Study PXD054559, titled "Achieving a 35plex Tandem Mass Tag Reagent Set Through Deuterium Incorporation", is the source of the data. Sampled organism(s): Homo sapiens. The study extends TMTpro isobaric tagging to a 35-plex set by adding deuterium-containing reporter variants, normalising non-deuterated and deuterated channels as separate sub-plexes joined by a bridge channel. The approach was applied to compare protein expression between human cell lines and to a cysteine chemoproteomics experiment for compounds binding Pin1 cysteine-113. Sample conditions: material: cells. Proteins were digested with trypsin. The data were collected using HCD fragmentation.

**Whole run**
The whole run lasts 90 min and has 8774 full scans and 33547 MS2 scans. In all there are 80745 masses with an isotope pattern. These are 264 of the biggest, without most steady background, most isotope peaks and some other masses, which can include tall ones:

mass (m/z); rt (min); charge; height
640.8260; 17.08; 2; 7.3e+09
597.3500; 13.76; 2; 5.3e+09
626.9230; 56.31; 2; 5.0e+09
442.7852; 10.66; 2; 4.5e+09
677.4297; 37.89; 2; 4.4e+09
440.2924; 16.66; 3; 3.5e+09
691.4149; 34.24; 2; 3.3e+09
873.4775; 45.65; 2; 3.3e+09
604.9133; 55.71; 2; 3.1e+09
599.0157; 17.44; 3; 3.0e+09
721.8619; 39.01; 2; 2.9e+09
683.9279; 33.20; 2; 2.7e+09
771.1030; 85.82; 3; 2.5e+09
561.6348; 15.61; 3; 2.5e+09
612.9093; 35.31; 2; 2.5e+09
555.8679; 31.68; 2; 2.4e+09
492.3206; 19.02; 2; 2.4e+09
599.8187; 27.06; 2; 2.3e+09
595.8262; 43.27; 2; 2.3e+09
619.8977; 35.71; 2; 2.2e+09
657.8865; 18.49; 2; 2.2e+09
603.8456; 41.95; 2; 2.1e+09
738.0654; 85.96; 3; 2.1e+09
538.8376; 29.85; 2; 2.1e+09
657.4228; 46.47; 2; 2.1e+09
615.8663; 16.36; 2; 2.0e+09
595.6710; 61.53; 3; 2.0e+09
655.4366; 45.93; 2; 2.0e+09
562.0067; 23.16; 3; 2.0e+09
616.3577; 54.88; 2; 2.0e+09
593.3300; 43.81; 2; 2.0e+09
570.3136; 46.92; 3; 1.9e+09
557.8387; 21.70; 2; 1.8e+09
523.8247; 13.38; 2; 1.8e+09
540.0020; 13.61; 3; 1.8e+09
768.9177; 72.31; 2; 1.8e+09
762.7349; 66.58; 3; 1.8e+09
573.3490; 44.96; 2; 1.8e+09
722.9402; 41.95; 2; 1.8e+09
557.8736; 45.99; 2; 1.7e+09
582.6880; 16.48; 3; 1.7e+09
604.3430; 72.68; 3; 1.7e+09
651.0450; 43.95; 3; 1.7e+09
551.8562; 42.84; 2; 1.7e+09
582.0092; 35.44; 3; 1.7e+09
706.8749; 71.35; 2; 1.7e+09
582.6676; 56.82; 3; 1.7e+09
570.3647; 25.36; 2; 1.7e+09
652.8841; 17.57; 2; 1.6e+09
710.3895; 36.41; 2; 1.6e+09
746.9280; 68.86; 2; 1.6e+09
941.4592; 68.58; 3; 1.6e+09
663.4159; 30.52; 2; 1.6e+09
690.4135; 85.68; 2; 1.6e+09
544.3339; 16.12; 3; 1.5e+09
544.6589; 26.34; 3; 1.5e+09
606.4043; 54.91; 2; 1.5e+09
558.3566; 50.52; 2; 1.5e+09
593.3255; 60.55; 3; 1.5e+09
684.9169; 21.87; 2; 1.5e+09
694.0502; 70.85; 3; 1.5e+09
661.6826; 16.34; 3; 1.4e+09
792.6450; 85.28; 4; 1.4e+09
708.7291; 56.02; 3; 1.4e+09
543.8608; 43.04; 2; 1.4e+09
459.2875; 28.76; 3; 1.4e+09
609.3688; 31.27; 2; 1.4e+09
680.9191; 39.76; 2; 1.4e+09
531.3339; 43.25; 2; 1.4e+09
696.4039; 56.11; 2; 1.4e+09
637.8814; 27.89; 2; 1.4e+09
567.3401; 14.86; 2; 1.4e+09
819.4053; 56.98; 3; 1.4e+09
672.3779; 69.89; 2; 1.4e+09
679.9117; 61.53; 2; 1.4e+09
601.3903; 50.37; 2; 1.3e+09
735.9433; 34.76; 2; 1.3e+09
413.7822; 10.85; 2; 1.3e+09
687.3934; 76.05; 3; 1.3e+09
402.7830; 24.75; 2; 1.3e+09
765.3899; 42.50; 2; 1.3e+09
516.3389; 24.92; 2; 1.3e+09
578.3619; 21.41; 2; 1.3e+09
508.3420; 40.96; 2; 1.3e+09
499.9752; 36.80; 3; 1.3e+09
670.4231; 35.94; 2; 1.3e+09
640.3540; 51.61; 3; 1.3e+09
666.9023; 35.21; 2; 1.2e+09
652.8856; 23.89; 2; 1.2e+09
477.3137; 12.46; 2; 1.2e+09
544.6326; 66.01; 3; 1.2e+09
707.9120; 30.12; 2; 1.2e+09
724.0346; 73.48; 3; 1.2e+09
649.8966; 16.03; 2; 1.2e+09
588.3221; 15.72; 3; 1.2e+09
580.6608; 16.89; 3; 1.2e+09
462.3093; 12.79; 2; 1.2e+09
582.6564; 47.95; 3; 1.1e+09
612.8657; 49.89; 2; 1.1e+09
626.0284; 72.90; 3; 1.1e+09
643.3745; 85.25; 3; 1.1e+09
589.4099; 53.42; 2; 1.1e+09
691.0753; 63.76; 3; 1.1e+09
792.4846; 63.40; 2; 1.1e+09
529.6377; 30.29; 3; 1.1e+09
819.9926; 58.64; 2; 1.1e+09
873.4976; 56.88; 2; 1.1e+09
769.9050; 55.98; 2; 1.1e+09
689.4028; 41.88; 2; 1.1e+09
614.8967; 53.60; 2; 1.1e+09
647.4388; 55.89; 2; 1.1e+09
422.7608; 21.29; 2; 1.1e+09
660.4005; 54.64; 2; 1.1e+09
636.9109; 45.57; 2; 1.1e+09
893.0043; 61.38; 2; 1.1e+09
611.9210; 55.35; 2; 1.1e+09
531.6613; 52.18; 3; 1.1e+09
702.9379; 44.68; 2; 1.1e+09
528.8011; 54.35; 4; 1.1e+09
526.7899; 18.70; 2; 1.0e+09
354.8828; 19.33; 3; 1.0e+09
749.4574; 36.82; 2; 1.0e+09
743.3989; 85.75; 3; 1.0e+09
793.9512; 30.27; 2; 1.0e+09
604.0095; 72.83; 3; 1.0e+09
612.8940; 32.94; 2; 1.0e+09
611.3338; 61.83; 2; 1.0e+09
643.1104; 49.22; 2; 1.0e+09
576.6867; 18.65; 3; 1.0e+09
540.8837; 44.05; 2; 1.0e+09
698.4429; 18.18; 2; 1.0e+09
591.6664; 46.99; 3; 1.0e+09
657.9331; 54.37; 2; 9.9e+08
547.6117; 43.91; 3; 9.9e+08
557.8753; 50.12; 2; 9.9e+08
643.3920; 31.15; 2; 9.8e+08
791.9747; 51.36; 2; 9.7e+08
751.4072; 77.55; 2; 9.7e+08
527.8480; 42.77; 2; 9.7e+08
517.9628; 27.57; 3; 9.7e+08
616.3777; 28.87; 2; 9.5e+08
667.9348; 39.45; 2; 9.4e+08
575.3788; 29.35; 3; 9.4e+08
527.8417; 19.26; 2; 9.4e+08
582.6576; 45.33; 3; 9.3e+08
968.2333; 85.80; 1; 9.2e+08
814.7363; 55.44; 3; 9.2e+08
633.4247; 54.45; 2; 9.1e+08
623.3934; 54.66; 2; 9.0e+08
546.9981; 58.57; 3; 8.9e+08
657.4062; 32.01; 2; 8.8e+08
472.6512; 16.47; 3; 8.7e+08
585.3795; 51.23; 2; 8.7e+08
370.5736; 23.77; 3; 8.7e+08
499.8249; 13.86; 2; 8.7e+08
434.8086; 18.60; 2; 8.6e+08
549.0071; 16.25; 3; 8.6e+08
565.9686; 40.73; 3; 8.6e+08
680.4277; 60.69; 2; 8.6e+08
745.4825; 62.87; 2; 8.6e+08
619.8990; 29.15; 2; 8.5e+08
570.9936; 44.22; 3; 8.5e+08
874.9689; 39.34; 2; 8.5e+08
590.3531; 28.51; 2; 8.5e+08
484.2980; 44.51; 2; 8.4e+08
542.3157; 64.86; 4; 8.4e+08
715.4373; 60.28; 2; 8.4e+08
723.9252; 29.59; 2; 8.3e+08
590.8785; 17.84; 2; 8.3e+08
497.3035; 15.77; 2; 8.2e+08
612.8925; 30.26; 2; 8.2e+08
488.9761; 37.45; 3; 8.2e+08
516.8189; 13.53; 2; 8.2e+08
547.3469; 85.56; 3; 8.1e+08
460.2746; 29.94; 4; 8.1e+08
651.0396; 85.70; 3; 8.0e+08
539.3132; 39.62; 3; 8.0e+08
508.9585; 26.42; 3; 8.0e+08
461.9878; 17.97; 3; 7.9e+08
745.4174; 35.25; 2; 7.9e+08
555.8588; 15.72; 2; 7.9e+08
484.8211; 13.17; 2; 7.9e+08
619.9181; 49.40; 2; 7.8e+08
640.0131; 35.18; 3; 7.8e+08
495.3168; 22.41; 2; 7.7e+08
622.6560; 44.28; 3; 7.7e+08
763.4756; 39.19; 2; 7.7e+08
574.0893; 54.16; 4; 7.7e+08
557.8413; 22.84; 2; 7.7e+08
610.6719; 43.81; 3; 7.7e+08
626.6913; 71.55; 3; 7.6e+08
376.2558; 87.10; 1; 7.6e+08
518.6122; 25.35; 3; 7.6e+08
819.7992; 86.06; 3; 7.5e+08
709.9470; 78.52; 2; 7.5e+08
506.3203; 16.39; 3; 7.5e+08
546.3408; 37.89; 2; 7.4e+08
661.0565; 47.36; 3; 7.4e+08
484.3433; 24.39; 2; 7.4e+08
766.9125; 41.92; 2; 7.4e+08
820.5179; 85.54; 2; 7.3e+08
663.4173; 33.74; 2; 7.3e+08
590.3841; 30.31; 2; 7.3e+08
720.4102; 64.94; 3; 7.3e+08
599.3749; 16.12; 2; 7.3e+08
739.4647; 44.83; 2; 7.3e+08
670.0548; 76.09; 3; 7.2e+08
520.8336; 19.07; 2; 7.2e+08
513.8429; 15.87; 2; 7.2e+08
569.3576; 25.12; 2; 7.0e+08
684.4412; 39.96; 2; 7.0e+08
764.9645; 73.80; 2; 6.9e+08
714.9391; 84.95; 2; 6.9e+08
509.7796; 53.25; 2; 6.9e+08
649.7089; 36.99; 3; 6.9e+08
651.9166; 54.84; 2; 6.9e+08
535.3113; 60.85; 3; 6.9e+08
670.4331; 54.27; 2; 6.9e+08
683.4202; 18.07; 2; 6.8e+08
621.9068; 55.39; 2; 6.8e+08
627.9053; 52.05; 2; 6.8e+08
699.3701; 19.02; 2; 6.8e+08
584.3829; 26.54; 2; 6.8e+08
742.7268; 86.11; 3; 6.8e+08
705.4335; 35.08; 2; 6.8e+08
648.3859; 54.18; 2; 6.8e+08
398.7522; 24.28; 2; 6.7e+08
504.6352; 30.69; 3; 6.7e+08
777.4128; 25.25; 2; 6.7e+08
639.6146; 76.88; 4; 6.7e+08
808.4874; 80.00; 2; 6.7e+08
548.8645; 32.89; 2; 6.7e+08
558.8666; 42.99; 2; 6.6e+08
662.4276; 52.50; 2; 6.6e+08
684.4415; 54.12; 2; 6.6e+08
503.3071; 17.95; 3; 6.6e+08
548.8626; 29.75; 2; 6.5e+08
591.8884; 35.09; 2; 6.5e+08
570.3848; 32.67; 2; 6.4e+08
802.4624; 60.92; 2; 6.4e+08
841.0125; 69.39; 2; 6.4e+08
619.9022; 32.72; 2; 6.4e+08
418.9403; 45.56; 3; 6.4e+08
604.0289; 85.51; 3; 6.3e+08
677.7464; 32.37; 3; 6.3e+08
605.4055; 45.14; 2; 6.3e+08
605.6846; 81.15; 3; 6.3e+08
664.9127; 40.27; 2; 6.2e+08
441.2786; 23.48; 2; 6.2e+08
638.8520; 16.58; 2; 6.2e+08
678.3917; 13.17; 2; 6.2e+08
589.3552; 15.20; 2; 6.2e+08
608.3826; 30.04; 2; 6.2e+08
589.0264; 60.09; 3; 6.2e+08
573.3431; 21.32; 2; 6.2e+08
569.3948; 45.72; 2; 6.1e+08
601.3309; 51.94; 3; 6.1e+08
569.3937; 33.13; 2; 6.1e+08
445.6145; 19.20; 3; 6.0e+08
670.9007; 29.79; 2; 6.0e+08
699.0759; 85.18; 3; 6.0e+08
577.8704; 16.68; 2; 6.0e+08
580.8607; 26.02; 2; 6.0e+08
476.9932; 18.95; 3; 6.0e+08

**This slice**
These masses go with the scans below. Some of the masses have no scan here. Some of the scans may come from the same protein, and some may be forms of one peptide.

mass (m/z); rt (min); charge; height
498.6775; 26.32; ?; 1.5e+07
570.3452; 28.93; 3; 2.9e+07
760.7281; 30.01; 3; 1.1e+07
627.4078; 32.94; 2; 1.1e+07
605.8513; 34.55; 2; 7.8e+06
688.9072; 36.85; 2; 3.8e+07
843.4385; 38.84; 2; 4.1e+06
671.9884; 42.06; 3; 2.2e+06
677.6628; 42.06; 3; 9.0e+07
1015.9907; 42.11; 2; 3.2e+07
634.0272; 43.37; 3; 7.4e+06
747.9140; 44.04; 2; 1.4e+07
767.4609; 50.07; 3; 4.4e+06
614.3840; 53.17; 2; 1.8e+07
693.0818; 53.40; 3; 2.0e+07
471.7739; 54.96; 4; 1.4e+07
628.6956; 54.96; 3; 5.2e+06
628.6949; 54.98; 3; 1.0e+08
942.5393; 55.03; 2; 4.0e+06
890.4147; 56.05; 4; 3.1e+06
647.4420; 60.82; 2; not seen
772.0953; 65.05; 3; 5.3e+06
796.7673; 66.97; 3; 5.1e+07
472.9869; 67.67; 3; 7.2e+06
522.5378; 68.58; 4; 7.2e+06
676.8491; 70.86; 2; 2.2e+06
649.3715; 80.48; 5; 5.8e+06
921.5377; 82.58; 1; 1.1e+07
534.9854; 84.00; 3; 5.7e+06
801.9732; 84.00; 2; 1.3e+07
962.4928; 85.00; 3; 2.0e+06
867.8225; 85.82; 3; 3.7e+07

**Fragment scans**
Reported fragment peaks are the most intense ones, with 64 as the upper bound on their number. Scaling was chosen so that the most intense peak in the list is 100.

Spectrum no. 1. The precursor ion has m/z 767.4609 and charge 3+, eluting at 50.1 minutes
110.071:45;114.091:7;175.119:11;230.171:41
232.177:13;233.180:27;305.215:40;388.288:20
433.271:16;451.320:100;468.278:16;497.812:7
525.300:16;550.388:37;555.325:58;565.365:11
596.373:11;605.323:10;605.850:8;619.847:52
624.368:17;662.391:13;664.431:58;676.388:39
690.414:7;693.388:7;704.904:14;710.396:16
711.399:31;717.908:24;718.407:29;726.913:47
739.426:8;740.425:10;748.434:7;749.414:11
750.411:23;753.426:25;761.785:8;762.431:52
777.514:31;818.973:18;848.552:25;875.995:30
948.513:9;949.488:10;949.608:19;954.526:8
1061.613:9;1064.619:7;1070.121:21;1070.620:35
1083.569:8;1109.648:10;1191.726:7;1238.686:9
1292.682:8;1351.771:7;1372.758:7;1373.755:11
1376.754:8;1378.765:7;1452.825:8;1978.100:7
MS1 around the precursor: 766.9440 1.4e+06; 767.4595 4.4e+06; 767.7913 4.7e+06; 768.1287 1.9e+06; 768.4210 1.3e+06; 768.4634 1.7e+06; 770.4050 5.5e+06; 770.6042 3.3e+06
What each peak is:
451.320  y1 +K(tmtpro)
550.388  y2 +V
664.431  y3 +N
777.514  y4 +L
848.552  y5 +A
949.608  y6 +T
1191.726  y8 +EL
718.407  y10++ +ED
433.271  b1 +(tmtpro)-Q
497.812  b3++ +K(tmtpro)E
1109.648  b4 +D
555.325  b4++
1238.686  b5 +E
619.847  b5++
1351.771  b6 +L
676.388  b6++
1452.825  b7 +T
726.913  b7++
762.431  b8++ +A
818.973  b9++ +L
875.995  b10++ +N
717.908  b7-H2O++
753.426  b8-H2O++
761.785  parent-NH3+++
305.215  intact tag
ID: (tmtpro)-QK(tmtpro)EDELTALNVK(tmtpro) 99%
From: Mediator of RNA polymerase II transcription subunit 12 (MED12, Q93074)

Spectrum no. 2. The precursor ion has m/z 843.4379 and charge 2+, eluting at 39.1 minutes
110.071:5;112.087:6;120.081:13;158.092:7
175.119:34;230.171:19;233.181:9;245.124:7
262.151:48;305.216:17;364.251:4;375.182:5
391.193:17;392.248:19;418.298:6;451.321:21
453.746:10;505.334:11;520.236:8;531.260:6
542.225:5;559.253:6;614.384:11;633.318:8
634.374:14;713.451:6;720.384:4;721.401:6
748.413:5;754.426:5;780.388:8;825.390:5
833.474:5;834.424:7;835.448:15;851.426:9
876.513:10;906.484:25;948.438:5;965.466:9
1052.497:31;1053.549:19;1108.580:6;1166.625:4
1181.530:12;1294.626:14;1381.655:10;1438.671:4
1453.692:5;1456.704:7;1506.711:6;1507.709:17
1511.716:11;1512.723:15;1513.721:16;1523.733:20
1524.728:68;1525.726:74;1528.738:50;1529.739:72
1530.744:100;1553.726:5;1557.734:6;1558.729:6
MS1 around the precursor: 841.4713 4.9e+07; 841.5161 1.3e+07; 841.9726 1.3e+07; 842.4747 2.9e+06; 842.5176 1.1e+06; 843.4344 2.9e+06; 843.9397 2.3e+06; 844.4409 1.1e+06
What each peak is:
175.119  y1 +R
262.151  y2 +S
391.193  y3 +E
520.236  y4 +E
633.318  y5 +I
780.388  y6 +F
851.426  y7 +A
965.466  y8 +N
1052.497  y9 +S
1294.626  y11 +IE
392.248  b1 +(tmtpro)-S
505.334  b2 +I
634.374  b3 +E
721.401  b4 +S
835.448  b5 +N
906.484  b6 +A
1053.549  b7 +F
158.092  y1-NH3
245.124  y2-NH3
948.438  y8-NH3
364.251  a1
834.424  parent-H2O++
112.087  imm. R-NH3
120.081  imm. F
305.216  intact tag
ID: (tmtpro)-SIESNAFIEESR 99%
From: Protein Smaug homolog 2 (SAMD4B, Q5PRF9)

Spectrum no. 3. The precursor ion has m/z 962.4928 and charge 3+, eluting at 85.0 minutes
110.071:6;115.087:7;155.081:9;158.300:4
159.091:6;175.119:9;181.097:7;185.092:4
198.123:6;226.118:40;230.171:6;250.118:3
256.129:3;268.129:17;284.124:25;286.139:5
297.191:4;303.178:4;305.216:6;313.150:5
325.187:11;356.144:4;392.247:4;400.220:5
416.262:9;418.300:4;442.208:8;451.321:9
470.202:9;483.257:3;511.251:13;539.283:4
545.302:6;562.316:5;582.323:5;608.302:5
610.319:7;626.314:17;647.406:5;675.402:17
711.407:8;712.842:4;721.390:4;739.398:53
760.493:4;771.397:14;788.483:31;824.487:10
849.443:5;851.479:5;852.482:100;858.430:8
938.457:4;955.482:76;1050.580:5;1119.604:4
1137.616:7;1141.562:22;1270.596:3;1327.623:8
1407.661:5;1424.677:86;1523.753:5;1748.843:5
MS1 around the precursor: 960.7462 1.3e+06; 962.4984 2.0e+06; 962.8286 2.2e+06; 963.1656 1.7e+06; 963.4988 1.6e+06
What each peak is:
175.119  y1 +R
303.178  y3 +GA
416.262  y4 +L
545.302  y5 +E
771.397  y7 +PE
858.430  y8 +S
955.482  y9 +P
1141.562  y10 +W
1270.596  y11 +E
1327.623  y12 +G
1424.677  y13 +P
712.842  y13++
1523.753  y14 +V
1748.843  y16 +PQ
392.247  b1 +(tmtpro)-S
539.283  b2 +M(ox)
626.314  b3 +S
739.398  b4 +L
852.482  b5 +I
1050.580  b7 +PT
1137.616  b8 +S
938.457  y9-NH3
1407.661  y13-NH3
562.316  b3-CH4SO
608.302  b3-H2O
675.402  b4-CH4SO
721.390  b4-H2O
788.483  b5-CH4SO
1119.604  b8-H2O
711.407  a4
824.487  a5
155.081  internal-PG
185.092  internal-SP
198.123  internal-PQ-CO
226.118  internal-PQ
268.129  internal-PTS-H2O
284.124  internal-PGE
286.139  internal-PTS
313.150  internal-SPQ
325.187  internal-PQV
356.144  internal-PEE
470.202  internal-PGEW
511.251  internal-PTSPQ
610.319  internal-PTSPQV
159.091  imm. W
305.216  intact tag
ID: (tmtpro)-SM(ox)SLIPTSPQVPGEWPSPEELGAR 99%
From: Protein Smaug homolog 2 (SAMD4B, Q5PRF9)

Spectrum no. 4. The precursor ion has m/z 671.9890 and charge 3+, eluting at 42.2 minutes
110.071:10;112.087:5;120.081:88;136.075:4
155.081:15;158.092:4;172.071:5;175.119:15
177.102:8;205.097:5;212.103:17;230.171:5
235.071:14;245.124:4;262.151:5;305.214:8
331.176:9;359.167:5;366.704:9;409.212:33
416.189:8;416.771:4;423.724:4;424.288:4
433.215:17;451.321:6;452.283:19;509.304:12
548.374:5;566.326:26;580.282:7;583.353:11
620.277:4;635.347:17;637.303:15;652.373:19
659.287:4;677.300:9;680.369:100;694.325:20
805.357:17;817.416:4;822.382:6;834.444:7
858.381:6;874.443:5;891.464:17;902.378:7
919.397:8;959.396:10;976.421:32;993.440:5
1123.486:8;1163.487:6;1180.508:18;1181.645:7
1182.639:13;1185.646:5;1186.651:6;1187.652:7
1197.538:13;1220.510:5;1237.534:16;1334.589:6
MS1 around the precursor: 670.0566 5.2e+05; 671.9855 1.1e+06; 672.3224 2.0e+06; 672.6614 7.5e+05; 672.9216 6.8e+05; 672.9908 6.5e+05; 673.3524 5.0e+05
What each peak is: no ion series assigned
ID: unidentified

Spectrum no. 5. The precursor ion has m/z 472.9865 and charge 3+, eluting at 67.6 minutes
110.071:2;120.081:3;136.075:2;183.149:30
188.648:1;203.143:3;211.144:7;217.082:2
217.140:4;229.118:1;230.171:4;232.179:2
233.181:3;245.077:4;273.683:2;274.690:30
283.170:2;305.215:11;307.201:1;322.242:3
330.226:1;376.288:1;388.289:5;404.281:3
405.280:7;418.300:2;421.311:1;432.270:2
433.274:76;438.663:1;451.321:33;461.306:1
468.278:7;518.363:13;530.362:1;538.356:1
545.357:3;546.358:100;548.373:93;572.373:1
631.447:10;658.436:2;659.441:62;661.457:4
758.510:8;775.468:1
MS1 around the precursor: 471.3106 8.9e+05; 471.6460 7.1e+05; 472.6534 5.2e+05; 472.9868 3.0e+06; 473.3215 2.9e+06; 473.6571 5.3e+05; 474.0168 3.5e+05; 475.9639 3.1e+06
What each peak is:
451.321  y1 +K(tmtpro)
548.373  y2 +P
274.690  y2++
661.457  y3 +L
758.510  y4 +P
433.274  b1 +(tmtpro)-Q
546.358  b2 +L
659.441  b3 +L
530.362  y2-H2O
405.280  a1
518.363  a2
631.447  a3
183.149  internal-LP-CO
211.144  internal-LP
305.215  intact tag
ID: (tmtpro)-QLLPLPK(tmtpro) 75%; else (tmtpro)-QLLPIPK(tmtpro) 25%
Leucine and isoleucine cannot be told apart here.
From: Mediator of RNA polymerase II transcription subunit 12 (MED12, Q93074) (or a close relative)

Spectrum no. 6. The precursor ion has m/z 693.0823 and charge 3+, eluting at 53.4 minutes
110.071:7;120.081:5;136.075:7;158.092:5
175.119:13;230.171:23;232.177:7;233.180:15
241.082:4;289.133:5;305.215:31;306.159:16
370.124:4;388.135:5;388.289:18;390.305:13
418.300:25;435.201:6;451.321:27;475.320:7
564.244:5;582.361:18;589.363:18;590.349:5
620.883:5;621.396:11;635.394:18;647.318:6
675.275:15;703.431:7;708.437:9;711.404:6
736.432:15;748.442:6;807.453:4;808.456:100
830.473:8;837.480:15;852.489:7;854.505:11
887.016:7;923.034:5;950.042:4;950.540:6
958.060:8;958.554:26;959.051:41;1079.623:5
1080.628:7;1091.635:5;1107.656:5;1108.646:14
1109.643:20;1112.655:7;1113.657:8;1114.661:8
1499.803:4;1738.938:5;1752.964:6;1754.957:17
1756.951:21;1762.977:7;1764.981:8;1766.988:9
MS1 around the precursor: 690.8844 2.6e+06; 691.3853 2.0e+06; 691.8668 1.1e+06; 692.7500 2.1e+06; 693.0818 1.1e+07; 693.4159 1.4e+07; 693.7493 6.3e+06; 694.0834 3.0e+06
What each peak is:
451.321  y1 +K(tmtpro)
582.361  y2 +M
711.404  y3 +E
808.456  y4 +P
620.883  y5++ +K(tmtpro)
830.473  y9++
418.300  b1 +(tmtpro)-L
475.320  b2 +G
589.363  b3 +N
736.432  b4 +F
837.480  b5 +T
635.394  b6++ +K(tmtpro)
748.442  b8++ +PE
390.305  a1
708.437  a4
120.081  imm. F
305.215  intact tag
ID: (tmtpro)-LGNFTK(tmtpro)PEMK(tmtpro) 99%
From: Phosphatidylinositide phosphatase SAC2 (INPP5F, Q9Y2H2)

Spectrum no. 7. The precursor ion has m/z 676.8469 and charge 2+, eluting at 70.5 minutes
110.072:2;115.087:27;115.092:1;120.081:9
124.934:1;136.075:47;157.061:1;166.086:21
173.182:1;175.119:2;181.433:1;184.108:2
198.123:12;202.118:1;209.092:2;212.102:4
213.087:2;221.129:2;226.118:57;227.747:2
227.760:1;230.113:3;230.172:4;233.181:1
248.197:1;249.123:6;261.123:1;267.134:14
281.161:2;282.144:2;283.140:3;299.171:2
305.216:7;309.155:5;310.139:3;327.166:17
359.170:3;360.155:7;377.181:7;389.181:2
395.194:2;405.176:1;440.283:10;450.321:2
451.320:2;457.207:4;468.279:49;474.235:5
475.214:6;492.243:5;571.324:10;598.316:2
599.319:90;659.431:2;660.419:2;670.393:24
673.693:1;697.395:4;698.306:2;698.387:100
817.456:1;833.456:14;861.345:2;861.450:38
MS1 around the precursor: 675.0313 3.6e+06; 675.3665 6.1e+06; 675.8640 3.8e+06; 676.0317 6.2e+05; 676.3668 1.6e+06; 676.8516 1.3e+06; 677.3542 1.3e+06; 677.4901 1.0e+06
What each peak is:
166.086  y1 +F
267.134  y2 +T
395.194  y3 +Q
492.243  y4 +P
468.279  b1 +(tmtpro)-Y
599.319  b2 +M
698.387  b3 +V
861.450  b4 +Y
249.123  y2-H2O
377.181  y3-H2O
474.235  y4-H2O
475.214  y4-NH3
440.283  a1
571.324  a2
670.393  a3
833.456  a4
198.123  internal-PQ-CO
202.118  internal-QT-CO
212.102  internal-QT-H2O
226.118  internal-PQ
230.113  internal-QT
261.123  internal-YP
309.155  internal-PQT-H2O
327.166  internal-PQT
389.181  internal-YPQ
120.081  imm. F
136.075  imm. Y
305.216  intact tag
ID: (tmtpro)-YMVYPQTF 99%
From: Large ribosomal subunit protein mL65 (MRPS30, Q9NP92)

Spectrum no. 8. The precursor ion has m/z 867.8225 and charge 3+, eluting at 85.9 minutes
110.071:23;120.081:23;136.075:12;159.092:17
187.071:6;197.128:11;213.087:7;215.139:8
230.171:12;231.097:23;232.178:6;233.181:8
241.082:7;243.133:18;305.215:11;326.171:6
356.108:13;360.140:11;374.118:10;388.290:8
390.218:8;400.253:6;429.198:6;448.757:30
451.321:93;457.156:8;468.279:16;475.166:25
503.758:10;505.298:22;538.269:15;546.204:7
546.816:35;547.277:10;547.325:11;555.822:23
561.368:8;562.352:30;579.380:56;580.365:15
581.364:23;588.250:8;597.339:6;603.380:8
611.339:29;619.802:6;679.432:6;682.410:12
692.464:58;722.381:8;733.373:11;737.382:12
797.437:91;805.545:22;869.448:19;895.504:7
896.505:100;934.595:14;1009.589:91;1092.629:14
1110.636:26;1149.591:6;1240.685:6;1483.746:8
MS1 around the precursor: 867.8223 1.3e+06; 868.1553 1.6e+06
What each peak is:
451.321  y1 +K(tmtpro)
579.380  y2 +Q
692.464  y3 +L
805.545  y4 +I
934.595  y5 +E
468.279  b1 +(tmtpro)-Y
581.364  b2 +I
682.410  b3 +T
797.437  b4 +D
896.505  b5 +V
1009.589  b6 +L
1110.636  b7 +T
1483.746  b10 +EED
561.368  y2-H2O
562.352  y2-NH3
1092.629  b7-H2O
187.071  internal-DA
197.128  internal-IT-H2O
213.087  internal-TE-H2O
215.139  internal-IT
231.097  internal-TE
243.133  internal-LE
356.108  internal-EED-H2O
360.140  internal-TEE
374.118  internal-EED
429.198  internal-EDAL
475.166  internal-TEED
136.075  imm. Y
305.215  intact tag
ID: (tmtpro)-YITDVLTEEDALEILQK(tmtpro) 99%
From: Mitochondrial enolase superfamily member 1 (ENOSF1, Q7L5Y1)

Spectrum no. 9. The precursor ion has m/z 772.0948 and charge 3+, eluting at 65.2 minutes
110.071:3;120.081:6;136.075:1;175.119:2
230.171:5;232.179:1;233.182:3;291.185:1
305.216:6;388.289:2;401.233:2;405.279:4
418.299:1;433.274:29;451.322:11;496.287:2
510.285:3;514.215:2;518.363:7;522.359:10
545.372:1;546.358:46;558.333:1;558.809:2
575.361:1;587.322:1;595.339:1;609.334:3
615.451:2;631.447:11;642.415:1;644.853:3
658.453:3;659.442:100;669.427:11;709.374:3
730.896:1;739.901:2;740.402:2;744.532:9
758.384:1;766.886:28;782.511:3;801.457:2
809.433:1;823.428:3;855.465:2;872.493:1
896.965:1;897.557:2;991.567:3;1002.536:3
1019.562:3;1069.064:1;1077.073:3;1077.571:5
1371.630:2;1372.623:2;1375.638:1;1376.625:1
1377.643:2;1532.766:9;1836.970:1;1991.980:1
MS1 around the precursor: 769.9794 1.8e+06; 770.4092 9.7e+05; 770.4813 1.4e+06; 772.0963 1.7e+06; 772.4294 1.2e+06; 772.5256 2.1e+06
What each peak is:
451.322  y1 +K(tmtpro)
522.359  y2 +A
669.427  y3 +F
782.511  y4 +I
575.361  b2 +(tmtpro)-NR
801.457  b4 +PE
401.233  b4++
872.493  b5 +A
1019.562  b6 +F
510.285  b6++
558.809  b7++ +P
609.334  b8++ +T
644.853  b9++ +A
709.374  b10++ +E
1532.766  b11 +D
766.886  b11++
823.428  b12++ +I
896.965  b13++ +F
558.333  b2-NH3
855.465  b5-NH3
1002.536  b6-NH3
991.567  a6
514.215  internal-PTAED
120.081  imm. F
305.216  intact tag
ID: (tmtpro)-NRPEAFPTAEDIFAK(tmtpro) 99%
From: Mediator of RNA polymerase II transcription subunit 12 (MED12, Q93074)

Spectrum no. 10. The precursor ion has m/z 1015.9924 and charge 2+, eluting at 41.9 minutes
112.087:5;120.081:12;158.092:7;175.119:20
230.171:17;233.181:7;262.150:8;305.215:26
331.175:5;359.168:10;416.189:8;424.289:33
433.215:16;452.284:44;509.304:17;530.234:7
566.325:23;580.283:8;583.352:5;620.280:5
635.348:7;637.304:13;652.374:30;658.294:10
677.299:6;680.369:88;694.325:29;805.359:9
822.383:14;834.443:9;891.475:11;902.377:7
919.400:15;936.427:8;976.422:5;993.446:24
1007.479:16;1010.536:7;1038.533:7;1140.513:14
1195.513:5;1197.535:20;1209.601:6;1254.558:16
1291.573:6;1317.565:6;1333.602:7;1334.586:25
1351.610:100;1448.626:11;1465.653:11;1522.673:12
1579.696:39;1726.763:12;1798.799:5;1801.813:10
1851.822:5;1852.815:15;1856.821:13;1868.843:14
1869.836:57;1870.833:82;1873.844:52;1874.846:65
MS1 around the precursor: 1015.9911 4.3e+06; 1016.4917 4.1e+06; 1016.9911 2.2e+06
What each peak is:
175.119  y1 +R
262.150  y2 +S
433.215  y4 +GN
580.283  y5 +F
637.304  y6 +G
694.325  y7 +G
822.383  y8 +Q
936.427  y9 +N
993.446  y10 +G
1140.513  y11 +F
1197.535  y12 +G
1254.558  y13 +G
1351.610  y14 +P
1465.653  y15 +N
1522.673  y16 +G
1579.696  y17 +G
452.284  b1 +(tmtpro)-F
509.304  b2 +G
566.325  b3 +G
680.369  b4 +N
834.443  b6 +PG
1038.533  b8 +GF
1209.601  b10 +GN
158.092  y1-NH3
359.168  y3-NH3
416.189  y4-NH3
620.280  y6-NH3
677.299  y7-NH3
805.359  y8-NH3
919.400  y9-NH3
976.422  y10-NH3
1333.602  y14-H2O
1334.586  y14-NH3
1448.626  y15-NH3
424.289  a1
652.374  a4
1010.536  a8
1007.479  parent-NH3++
530.234  internal-PGGFGN
112.087  imm. R-NH3
120.081  imm. F
305.215  intact tag
ID: (tmtpro)-FGGNPGGFGNQGGFGNSR 99%
From: TAR DNA-binding protein 43 (TARDBP, Q13148)

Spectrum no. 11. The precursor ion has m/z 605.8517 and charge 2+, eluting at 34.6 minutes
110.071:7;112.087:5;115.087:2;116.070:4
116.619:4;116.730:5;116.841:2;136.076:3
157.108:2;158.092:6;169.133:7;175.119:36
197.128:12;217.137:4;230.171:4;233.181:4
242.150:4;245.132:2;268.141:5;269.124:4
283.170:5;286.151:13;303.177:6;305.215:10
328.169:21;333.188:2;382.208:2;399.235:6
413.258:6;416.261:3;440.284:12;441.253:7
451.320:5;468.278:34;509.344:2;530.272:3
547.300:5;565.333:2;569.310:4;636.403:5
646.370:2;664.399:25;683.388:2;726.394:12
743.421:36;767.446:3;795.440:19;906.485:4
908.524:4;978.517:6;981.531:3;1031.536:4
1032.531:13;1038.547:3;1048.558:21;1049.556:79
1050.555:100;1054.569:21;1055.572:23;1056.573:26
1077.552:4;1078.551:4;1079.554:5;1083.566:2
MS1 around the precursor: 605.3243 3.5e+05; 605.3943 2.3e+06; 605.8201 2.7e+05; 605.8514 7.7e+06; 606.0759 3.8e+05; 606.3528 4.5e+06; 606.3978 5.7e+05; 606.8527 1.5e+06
What each peak is:
175.119  y1 +R
303.177  y2 +Q
416.261  y3 +I
547.300  y4 +M
646.370  y5 +V
743.421  y6 +P
468.278  b1 +(tmtpro)-Y
565.333  b2 +P
664.399  b3 +V
795.440  b4 +M
908.524  b5 +I
157.108  y1-H2O
158.092  y1-NH3
286.151  y2-NH3
399.235  y3-NH3
530.272  y4-NH3
726.394  y6-NH3
440.284  a1
636.403  a3
767.446  a4
328.169  internal-PVM
441.253  internal-PVMI
569.310  internal-PVMIQ
112.087  imm. R-NH3
136.076  imm. Y
305.215  intact tag
ID: (tmtpro)-YPVMIQR 99%
From: Mitochondrial enolase superfamily member 1 (ENOSF1, Q7L5Y1)

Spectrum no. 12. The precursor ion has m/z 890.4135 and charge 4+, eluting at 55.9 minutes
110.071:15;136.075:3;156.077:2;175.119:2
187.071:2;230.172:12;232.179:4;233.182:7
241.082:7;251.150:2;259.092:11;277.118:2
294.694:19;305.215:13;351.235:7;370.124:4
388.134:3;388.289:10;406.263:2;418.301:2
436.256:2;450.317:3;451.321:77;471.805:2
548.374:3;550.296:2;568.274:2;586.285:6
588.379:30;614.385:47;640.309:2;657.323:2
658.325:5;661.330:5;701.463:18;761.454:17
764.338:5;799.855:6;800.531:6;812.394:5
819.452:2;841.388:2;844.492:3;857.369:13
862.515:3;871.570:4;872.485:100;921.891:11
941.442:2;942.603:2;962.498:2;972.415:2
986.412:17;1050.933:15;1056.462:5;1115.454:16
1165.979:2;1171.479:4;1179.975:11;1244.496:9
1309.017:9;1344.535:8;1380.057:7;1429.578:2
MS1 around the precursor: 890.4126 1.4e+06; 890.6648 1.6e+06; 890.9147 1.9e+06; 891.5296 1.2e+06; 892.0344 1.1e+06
What each peak is:
451.321  y1 +K(tmtpro)
588.379  y2 +H
294.694  y2++
701.463  y3 +L
351.235  y3++
800.531  y4 +V
871.570  y5 +A
942.603  y6 +A
471.805  y6++
436.256  b1 +(tmtpro)-M
550.296  b2 +N
812.394  b4 +FD
941.442  b5 +E
1056.462  b6 +D
1171.479  b7 +D
764.338  b10++ +REA
799.855  b11++ +A
857.369  b12++ +D
921.891  b13++ +E
986.412  b14++ +E
1050.933  b15++ +E
1115.454  b16++ +E
1179.975  b17++ +E
1244.496  b18++ +E
1309.017  b19++ +E
1344.535  b20++ +A
1380.057  b21++ +A
1429.578  b22++ +V
187.071  internal-AD
241.082  internal-EE-H2O
251.150  internal-LH
259.092  internal-EE
370.124  internal-EEE-H2O
388.134  internal-EEE
110.071  imm. H
305.215  intact tag
ID: (tmtpro)-MNFDEDDREAADEEEEEEEAAVLHK(tmtpro) 99%
From: Very large A-kinase anchor protein (CRYBG3, Q68DQ2)

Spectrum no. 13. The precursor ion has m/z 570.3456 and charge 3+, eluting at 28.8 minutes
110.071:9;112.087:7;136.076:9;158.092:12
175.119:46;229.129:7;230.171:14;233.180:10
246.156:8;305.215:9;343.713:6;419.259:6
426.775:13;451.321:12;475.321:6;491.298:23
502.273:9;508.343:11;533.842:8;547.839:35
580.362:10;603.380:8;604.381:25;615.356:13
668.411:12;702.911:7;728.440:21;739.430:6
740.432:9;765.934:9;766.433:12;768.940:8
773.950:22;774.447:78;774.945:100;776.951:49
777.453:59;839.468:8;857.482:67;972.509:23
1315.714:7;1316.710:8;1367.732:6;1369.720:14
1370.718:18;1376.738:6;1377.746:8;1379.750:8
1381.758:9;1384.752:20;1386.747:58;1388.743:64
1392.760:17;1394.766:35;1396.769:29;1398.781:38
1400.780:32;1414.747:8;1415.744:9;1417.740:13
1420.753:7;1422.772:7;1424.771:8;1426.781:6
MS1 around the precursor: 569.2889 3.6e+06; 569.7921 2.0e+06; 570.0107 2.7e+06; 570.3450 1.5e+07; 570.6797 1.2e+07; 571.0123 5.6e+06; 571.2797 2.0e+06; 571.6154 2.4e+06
What each peak is:
175.119  y1 +R
246.156  y2 +A
502.273  y4 +QQ
615.356  y5 +L
728.440  y6 +L
857.482  y7 +E
972.509  y8 +D
426.775  b2++ +(tmtpro)-K(tmtpro)D
491.298  b3++ +E
547.839  b4++ +L
604.381  b5++ +L
668.411  b6++ +Q
158.092  y1-NH3
229.129  y2-NH3
839.468  y7-H2O
112.087  imm. R-NH3
305.215  intact tag
ID: (tmtpro)-K(tmtpro)DELLQQAR 99%
From: E3 ubiquitin-protein ligase AMFR (AMFR, Q9UKV5)

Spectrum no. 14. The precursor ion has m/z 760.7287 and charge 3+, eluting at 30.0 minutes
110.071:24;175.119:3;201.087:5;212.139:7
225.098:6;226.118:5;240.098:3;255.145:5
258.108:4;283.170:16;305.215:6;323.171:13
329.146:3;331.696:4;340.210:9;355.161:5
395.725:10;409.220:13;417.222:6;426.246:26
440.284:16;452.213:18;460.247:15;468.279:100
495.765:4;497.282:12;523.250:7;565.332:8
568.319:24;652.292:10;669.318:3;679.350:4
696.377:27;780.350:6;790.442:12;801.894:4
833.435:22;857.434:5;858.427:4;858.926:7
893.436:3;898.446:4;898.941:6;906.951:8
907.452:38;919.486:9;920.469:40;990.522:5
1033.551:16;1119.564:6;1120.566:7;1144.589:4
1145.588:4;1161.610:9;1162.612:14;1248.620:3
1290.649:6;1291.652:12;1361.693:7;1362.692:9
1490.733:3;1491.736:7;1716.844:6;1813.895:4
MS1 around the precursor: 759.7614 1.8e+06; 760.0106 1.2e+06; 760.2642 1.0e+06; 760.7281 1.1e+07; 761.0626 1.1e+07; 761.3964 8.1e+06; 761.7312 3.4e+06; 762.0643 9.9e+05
What each peak is:
175.119  y1 +R
426.246  y4 +PGP
497.282  y5 +A
568.319  y6 +A
696.377  y7 +Q
833.435  y8 +H
417.222  y8++
920.469  y9 +S
1033.551  y10 +L
1161.610  y11 +Q
1290.649  y12 +E
1361.693  y13 +A
1490.733  y14 +E
858.427  y16++ +PQ
906.951  y17++ +P
468.279  b1 +(tmtpro)-Y
565.332  b2 +P
790.442  b4 +PQ
919.486  b5 +E
990.522  b6 +A
1119.564  b7 +E
255.145  y2-NH3
409.220  y4-NH3
679.350  y7-NH3
1144.589  y11-NH3
898.446  y17-NH3++
440.284  a1
201.087  internal-EA
225.098  internal-SH
226.118  internal-PQ
240.098  internal-QE-H2O
258.108  internal-QE
323.171  internal-PPQ
329.146  internal-QEA
355.161  internal-PQE
452.213  internal-PPQE
523.250  internal-PPQEA
652.292  internal-PPQEAE
110.071  imm. H
305.215  intact tag
898.941  y17-NH3++ M+1
1120.566  b7 M+1
1145.588  y11-NH3 M+1
1362.692  y13 M+1
ID: (tmtpro)-YPPQEAEQLSHQAAPGPR 99%
From: ATP-dependent DNA helicase Q4 (RECQL4, O94761)

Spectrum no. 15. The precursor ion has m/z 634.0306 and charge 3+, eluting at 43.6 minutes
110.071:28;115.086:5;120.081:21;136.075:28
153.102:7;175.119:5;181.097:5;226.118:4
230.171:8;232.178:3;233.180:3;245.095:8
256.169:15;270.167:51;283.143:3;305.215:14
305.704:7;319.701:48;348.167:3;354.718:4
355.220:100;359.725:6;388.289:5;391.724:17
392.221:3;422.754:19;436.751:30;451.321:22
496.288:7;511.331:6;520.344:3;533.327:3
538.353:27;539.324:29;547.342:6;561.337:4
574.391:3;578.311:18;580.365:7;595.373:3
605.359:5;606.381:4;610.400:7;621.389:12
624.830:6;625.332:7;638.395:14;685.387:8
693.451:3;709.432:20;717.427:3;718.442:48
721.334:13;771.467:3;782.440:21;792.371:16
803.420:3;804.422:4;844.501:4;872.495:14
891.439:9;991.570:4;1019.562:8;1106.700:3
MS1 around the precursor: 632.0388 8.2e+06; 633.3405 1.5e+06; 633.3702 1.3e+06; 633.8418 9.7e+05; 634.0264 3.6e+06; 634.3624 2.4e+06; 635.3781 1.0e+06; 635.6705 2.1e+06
What each peak is:
451.321  y1 +K(tmtpro)
538.353  y2 +S
685.387  y3 +M(ox)
782.440  y4 +P
391.724  y4++
539.324  b2 +(tmtpro)-PH
270.167  b2++
638.395  b3 +V
319.701  b3++
709.432  b4 +A
355.220  b4++
872.495  b5 +Y
436.751  b5++
1019.562  b6 +F
520.344  y2-H2O
621.389  y3-CH4SO
718.442  y4-CH4SO
359.725  y4-CH4SO++
511.331  a2
610.400  a3
844.501  a5
991.570  a6
245.095  internal-PM(ox)
110.071  imm. H
120.081  imm. F
136.075  imm. Y
305.215  intact tag
ID: (tmtpro)-PHVAYFVPM(ox)SK(tmtpro) 90%
From: Tyrosine--tRNA ligase, cytoplasmic (YARS1, P54577)

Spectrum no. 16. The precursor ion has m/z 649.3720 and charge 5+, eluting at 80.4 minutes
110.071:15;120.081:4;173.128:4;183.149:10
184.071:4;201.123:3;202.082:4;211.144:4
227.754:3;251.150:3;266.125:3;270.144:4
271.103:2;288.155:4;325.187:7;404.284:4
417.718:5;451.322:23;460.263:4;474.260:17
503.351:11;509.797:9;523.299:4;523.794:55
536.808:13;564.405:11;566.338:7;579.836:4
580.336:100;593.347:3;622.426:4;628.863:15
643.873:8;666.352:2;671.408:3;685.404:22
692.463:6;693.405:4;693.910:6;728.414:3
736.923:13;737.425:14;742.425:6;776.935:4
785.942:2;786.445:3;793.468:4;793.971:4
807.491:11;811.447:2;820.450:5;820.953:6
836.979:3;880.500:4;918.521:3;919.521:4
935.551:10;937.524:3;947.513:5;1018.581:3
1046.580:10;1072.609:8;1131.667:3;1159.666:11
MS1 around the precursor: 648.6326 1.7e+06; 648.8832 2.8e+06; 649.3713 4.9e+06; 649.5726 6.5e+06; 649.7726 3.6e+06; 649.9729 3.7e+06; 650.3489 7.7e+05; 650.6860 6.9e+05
What each peak is:
451.322  y1 +K(tmtpro)
564.405  y2 +L
692.463  y3 +Q
807.491  y4 +D
935.551  y5 +Q
1072.609  y6 +H
536.808  y6++
593.347  y7++ +L
643.873  y8++ +T
693.405  y9++ +V
736.923  y10++ +S
793.468  y11++ +L
836.979  y12++ +S
880.500  y13++ +S
937.524  y14++ +N
417.718  b4++
947.513  b5 +L
474.260  b5++
1046.580  b6 +V
523.794  b6++
1159.666  b7 +L
580.336  b7++
628.863  b8++ +P
685.404  b9++ +I
742.425  b10++ +N
785.942  b11++ +S
918.521  y5-NH3
728.414  y10-NH3++
776.935  b11-H2O++
820.450  b12-H2O++
919.521  a5
1018.581  a6
1131.667  a7
173.128  internal-SL-CO
183.149  internal-LP-CO
184.071  internal-NS-H2O
201.123  internal-SL
202.082  internal-NS
211.144  internal-LP
251.150  internal-LH
266.125  internal-HQ
270.144  internal-SSL-H2O
288.155  internal-SSL
325.187  internal-PIN
110.071  imm. H
693.910  y9++ M+1
737.425  y10++ M+1
786.445  b11++ M+1
793.971  y11++ M+1
820.953  b12-H2O++ M+1
ID: (tmtpro)-RDEELVLPINSSLSVTLHQDQLK(tmtpro) 99%
From: Diphosphomevalonate decarboxylase (MVD, P53602)

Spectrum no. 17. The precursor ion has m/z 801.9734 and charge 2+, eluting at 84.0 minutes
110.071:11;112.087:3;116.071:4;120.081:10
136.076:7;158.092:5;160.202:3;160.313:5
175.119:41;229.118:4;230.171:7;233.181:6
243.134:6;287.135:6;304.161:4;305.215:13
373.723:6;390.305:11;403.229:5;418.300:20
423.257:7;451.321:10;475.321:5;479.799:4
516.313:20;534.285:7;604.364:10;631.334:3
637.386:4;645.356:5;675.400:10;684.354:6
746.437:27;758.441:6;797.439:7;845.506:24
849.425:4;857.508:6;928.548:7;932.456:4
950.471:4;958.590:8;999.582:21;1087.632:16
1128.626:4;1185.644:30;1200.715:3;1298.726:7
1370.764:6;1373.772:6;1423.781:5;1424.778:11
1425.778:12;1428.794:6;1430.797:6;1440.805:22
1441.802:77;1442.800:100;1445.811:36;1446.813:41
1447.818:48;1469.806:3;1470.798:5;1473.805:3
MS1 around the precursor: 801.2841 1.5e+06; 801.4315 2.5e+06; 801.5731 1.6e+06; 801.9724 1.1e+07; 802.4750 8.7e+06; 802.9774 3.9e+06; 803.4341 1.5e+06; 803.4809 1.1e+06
What each peak is:
175.119  y1 +R
304.161  y2 +E
403.229  y3 +V
516.313  y4 +I
645.356  y5 +E
758.441  y6 +L
857.508  y7 +V
928.548  y8 +A
999.582  y9 +A
1128.626  y10 +E
1185.644  y11 +G
418.300  b1 +(tmtpro)-L
475.321  b2 +G
604.364  b3 +E
675.400  b4 +A
746.437  b5 +A
845.506  b6 +V
958.590  b7 +L
1087.632  b8 +E
1200.715  b9 +I
158.092  y1-NH3
287.135  y2-NH3
390.305  a1
112.087  imm. R-NH3
305.215  intact tag
ID: (tmtpro)-LGEAAVLEIVER 99%
From: Acid sphingomyelinase-like phosphodiesterase 3b (SMPDL3B, Q92485)

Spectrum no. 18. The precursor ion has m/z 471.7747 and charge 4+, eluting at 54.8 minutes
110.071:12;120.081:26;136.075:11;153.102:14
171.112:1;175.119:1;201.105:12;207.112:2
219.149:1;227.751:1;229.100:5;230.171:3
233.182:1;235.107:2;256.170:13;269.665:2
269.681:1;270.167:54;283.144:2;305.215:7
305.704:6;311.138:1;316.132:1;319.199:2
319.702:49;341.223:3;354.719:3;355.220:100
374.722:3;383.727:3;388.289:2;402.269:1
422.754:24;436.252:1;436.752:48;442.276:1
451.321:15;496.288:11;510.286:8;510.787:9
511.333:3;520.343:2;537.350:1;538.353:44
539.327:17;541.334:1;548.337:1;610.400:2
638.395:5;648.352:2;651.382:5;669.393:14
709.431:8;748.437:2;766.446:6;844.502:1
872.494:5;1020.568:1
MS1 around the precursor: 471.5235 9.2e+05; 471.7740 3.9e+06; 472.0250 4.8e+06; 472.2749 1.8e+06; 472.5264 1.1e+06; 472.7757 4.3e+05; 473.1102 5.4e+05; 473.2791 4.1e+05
Relative to scan 15, the neutral mass is about 16.00 Da lighter. Shared peaks include that scan's b3, b3++, b4, b4++, b5, b5++, y1 and y2. Moved by the same mass, divided by the ion's charge: scan 15's y3 to 669.393, y4 to 766.446, y4++ to 383.727.
What each peak is:
451.321  y1 +K(tmtpro)
538.353  y2 +S
269.681  y2++
669.393  y3 +M
766.446  y4 +P
383.727  y4++
402.269  b1 +(tmtpro)-P
539.327  b2 +H
270.167  b2++
638.395  b3 +V
319.702  b3++
709.431  b4 +A
355.220  b4++
872.494  b5 +Y
436.752  b5++
510.286  b6++ +F
520.343  y2-H2O
651.382  y3-H2O
748.437  y4-H2O
374.722  y4-H2O++
511.333  a2
610.400  a3
844.502  a5
171.112  internal-VA
201.105  internal-PM-CO
207.112  internal-AY-CO
229.100  internal-PM
235.107  internal-AY
283.144  internal-YF-CO
311.138  internal-YF
316.132  internal-PMS
110.071  imm. H
120.081  imm. F
136.075  imm. Y
305.215  intact tag
510.787  b6++ M+1
ID: (tmtpro)-PHVAYFVPMSK(tmtpro) 99%
From: Tyrosine--tRNA ligase, cytoplasmic (YARS1, P54577)

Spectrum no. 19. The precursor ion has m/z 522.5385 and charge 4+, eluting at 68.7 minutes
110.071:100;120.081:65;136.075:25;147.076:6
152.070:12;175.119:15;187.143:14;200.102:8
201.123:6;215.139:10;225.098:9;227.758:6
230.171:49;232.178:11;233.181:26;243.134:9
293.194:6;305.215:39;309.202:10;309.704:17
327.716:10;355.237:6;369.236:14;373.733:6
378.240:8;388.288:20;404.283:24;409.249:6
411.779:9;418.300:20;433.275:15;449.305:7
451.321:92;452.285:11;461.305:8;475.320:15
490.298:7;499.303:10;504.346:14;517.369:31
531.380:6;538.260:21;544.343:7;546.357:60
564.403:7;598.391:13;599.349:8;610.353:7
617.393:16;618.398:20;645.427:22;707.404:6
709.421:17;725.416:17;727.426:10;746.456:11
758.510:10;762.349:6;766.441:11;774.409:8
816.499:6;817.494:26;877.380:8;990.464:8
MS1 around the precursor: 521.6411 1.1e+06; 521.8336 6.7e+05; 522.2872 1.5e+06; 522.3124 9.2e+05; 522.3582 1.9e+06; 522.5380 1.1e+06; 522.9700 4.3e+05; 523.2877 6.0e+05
What each peak is:
175.119  y1 +R
538.260  y4 +SFE
762.349  y6 +SH
877.380  y7 +D
990.464  y8 +L
404.283  b1 +(tmtpro)-V
517.369  b2 +L
327.716  b3++ +H
378.240  b4++ +T
499.303  b6++ +LE
369.236  b4-H2O++
490.298  b6-H2O++
110.071  imm. H
120.081  imm. F
305.215  intact tag
ID: (tmtpro)-VLHTLEVLDSHSFER selected as M+1 99%
From: Mediator of RNA polymerase II transcription subunit 12 (MED12, Q93074)

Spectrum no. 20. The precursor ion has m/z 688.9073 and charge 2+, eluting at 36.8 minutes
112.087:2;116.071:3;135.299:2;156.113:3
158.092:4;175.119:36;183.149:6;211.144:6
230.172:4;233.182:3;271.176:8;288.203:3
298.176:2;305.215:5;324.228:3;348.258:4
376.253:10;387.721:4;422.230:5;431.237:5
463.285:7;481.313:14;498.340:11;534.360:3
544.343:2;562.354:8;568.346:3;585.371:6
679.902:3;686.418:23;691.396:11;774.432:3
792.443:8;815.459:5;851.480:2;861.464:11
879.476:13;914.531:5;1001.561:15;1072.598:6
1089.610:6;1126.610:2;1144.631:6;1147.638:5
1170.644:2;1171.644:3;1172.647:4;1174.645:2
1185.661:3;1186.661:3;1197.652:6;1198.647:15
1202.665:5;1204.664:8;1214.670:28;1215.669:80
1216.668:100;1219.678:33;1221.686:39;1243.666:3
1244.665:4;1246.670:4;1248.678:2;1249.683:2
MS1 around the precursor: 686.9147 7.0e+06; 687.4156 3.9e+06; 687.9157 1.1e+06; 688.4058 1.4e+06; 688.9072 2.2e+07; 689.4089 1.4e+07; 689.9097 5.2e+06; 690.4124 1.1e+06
What each peak is:
175.119  y1 +R
288.203  y2 +L
498.340  y4 +PL
585.371  y5 +S
686.418  y6 +T
815.459  y7 +E
914.531  y8 +V
1001.561  y9 +S
376.253  b1 +(tmtpro)-A
463.285  b2 +S
562.354  b3 +V
691.396  b4 +E
792.443  b5 +T
879.476  b6 +S
1089.610  b8 +PL
158.092  y1-NH3
271.176  y2-NH3
481.313  y4-NH3
568.346  y5-NH3
544.343  b3-H2O
774.432  b5-H2O
861.464  b6-H2O
348.258  a1
534.360  a3
851.480  a6
679.902  parent-H2O++
298.176  internal-SPL
324.228  internal-PLL
112.087  imm. R-NH3
305.215  intact tag
ID: (tmtpro)-ASVETSPLLR 99%
From: Diphosphomevalonate decarboxylase (MVD, P53602)

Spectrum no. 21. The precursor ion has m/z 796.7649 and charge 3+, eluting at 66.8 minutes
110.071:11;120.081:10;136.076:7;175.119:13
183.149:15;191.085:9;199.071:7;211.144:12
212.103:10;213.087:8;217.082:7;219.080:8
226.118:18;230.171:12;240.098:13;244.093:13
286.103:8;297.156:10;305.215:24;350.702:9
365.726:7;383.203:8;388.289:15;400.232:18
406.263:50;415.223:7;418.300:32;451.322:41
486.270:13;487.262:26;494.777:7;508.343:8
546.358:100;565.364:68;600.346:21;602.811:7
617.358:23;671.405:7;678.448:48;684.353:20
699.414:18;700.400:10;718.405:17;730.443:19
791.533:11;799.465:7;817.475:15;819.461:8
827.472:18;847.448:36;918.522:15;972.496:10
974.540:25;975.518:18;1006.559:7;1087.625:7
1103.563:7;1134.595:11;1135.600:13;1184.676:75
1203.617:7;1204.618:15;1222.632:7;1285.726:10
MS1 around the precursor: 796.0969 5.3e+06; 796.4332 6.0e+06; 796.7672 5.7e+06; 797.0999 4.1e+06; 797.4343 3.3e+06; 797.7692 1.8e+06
What each peak is:
175.119  y1 +R
400.232  y3 +PQ
487.262  y4 +S
600.346  y5 +I
699.414  y6 +V
827.472  y7 +Q
974.540  y8 +F
1087.625  y9 +L
1184.676  y10 +P
1285.726  y11 +T
406.263  b1 +(tmtpro)-T
617.358  b3 +PN
718.405  b4 +T
847.448  b5 +E
1103.563  b7 +QQ
1204.618  b8 +T
383.203  y3-NH3
700.400  b4-H2O
486.270  internal-PLFQ
120.081  imm. F
305.215  intact tag
ID: (tmtpro)-TPNTEQQTPLFQVISPQR 99%
From: mRNA-decapping enzyme 1B (DCP1B, Q8IZD4)

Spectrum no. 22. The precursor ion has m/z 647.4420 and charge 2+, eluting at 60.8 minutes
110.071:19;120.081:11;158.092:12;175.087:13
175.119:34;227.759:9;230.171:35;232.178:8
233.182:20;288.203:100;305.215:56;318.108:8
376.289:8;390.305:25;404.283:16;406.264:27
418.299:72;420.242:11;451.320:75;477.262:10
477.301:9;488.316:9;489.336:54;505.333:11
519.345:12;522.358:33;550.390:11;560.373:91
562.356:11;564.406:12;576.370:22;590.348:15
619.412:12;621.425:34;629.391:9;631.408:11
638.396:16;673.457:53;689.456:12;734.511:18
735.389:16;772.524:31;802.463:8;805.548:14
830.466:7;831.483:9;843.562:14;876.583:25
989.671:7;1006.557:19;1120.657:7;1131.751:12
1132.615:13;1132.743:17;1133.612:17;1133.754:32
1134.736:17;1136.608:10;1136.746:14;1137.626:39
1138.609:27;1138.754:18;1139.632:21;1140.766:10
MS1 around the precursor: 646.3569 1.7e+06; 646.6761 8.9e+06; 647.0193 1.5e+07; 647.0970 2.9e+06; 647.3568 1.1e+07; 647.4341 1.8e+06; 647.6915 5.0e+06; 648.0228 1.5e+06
What each peak is:
451.320  y1 +K(tmtpro)
522.358  y2 +A
621.425  y3 +V
734.511  y4 +I
805.548  y5 +A
876.583  y6 +A
418.299  b1 +(tmtpro)-L
489.336  b2 +A
560.373  b3 +A
673.457  b4 +I
772.524  b5 +V
843.562  b6 +A
505.333  y2-NH3
390.305  a1
305.215  intact tag
ID: (tmtpro)-LAAIVAK(tmtpro) 99%
From: Large ribosomal subunit protein uL13 (RPL13A, P40429)

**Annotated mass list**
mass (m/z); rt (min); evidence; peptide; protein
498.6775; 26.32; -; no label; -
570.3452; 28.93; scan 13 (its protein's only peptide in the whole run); (tmtpro)-K(tmtpro)DELLQQAR; AMFR (rests on one peptide)
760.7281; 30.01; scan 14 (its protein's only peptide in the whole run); (tmtpro)-YPPQEAEQLSHQAAPGPR; RECQL4 (rests on one peptide)
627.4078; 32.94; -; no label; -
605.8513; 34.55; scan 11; (tmtpro)-YPVMIQR; ENOSF1
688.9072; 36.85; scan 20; (tmtpro)-ASVETSPLLR; MVD
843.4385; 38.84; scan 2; (tmtpro)-SIESNAFIEESR; SAMD4B
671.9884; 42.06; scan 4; no label; -
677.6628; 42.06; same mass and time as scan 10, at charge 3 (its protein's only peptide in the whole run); (tmtpro)-FGGNPGGFGNQGGFGNSR; TARDBP (rests on one peptide)
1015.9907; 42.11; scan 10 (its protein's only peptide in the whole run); (tmtpro)-FGGNPGGFGNQGGFGNSR; TARDBP (rests on one peptide)
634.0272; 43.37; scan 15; (tmtpro)-PHVAYFVPM(ox)SK(tmtpro); YARS1
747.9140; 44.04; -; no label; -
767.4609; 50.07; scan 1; (tmtpro)-QK(tmtpro)EDELTALNVK(tmtpro); MED12
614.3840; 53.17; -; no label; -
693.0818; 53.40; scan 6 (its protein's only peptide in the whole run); (tmtpro)-LGNFTK(tmtpro)PEMK(tmtpro); INPP5F (rests on one peptide)
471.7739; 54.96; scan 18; (tmtpro)-PHVAYFVPMSK(tmtpro); YARS1
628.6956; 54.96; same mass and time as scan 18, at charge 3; (tmtpro)-PHVAYFVPMSK(tmtpro); YARS1
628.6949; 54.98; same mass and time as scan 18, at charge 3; (tmtpro)-PHVAYFVPMSK(tmtpro); YARS1
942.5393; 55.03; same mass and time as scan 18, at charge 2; (tmtpro)-PHVAYFVPMSK(tmtpro); YARS1
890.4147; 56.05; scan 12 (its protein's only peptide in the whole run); (tmtpro)-MNFDEDDREAADEEEEEEEAAVLHK(tmtpro); CRYBG3 (rests on one peptide)
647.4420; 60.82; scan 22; (tmtpro)-LAAIVAK(tmtpro); RPL13A
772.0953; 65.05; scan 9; (tmtpro)-NRPEAFPTAEDIFAK(tmtpro); MED12
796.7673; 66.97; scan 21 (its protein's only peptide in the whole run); (tmtpro)-TPNTEQQTPLFQVISPQR; DCP1B (rests on one peptide)
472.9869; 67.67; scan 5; (tmtpro)-QLLPLPK(tmtpro) (I or L uncertain); MED12 (or a close relative)
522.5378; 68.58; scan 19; (tmtpro)-VLHTLEVLDSHSFER selected as M+1; MED12
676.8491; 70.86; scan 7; (tmtpro)-YMVYPQTF; MRPS30
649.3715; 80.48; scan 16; (tmtpro)-RDEELVLPINSSLSVTLHQDQLK(tmtpro); MVD
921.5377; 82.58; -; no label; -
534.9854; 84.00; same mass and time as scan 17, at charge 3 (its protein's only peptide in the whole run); (tmtpro)-LGEAAVLEIVER; SMPDL3B (rests on one peptide)
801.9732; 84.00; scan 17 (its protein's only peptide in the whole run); (tmtpro)-LGEAAVLEIVER; SMPDL3B (rests on one peptide)
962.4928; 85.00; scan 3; (tmtpro)-SM(ox)SLIPTSPQVPGEWPSPEELGAR; SAMD4B
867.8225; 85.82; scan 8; (tmtpro)-YITDVLTEEDALEILQK(tmtpro); ENOSF1

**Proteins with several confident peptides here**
- Scans 1, 5, 9 and 19: 4 peptides of Mediator of RNA polymerase II transcription subunit 12 (MED12, Q93074). These scans cover residues 31-42, 456-470, 818-832 and 1637-1643 of its 2177 residues. 1 of the peptides could also come from a close relative.
- Scans 2 and 3: 2 peptides of Protein Smaug homolog 2 (SAMD4B, Q5PRF9). These scans cover residues 112-123 and 236-259 of its 694 residues.
- Scans 8 and 11: 2 peptides of Mitochondrial enolase superfamily member 1 (ENOSF1, Q7L5Y1). These scans cover residues 154-170 and 397-403 of its 443 residues.
- Scans 16 and 20: 2 peptides of Diphosphomevalonate decarboxylase (MVD, P53602). These scans cover residues 27-49 and 217-226 of its 400 residues.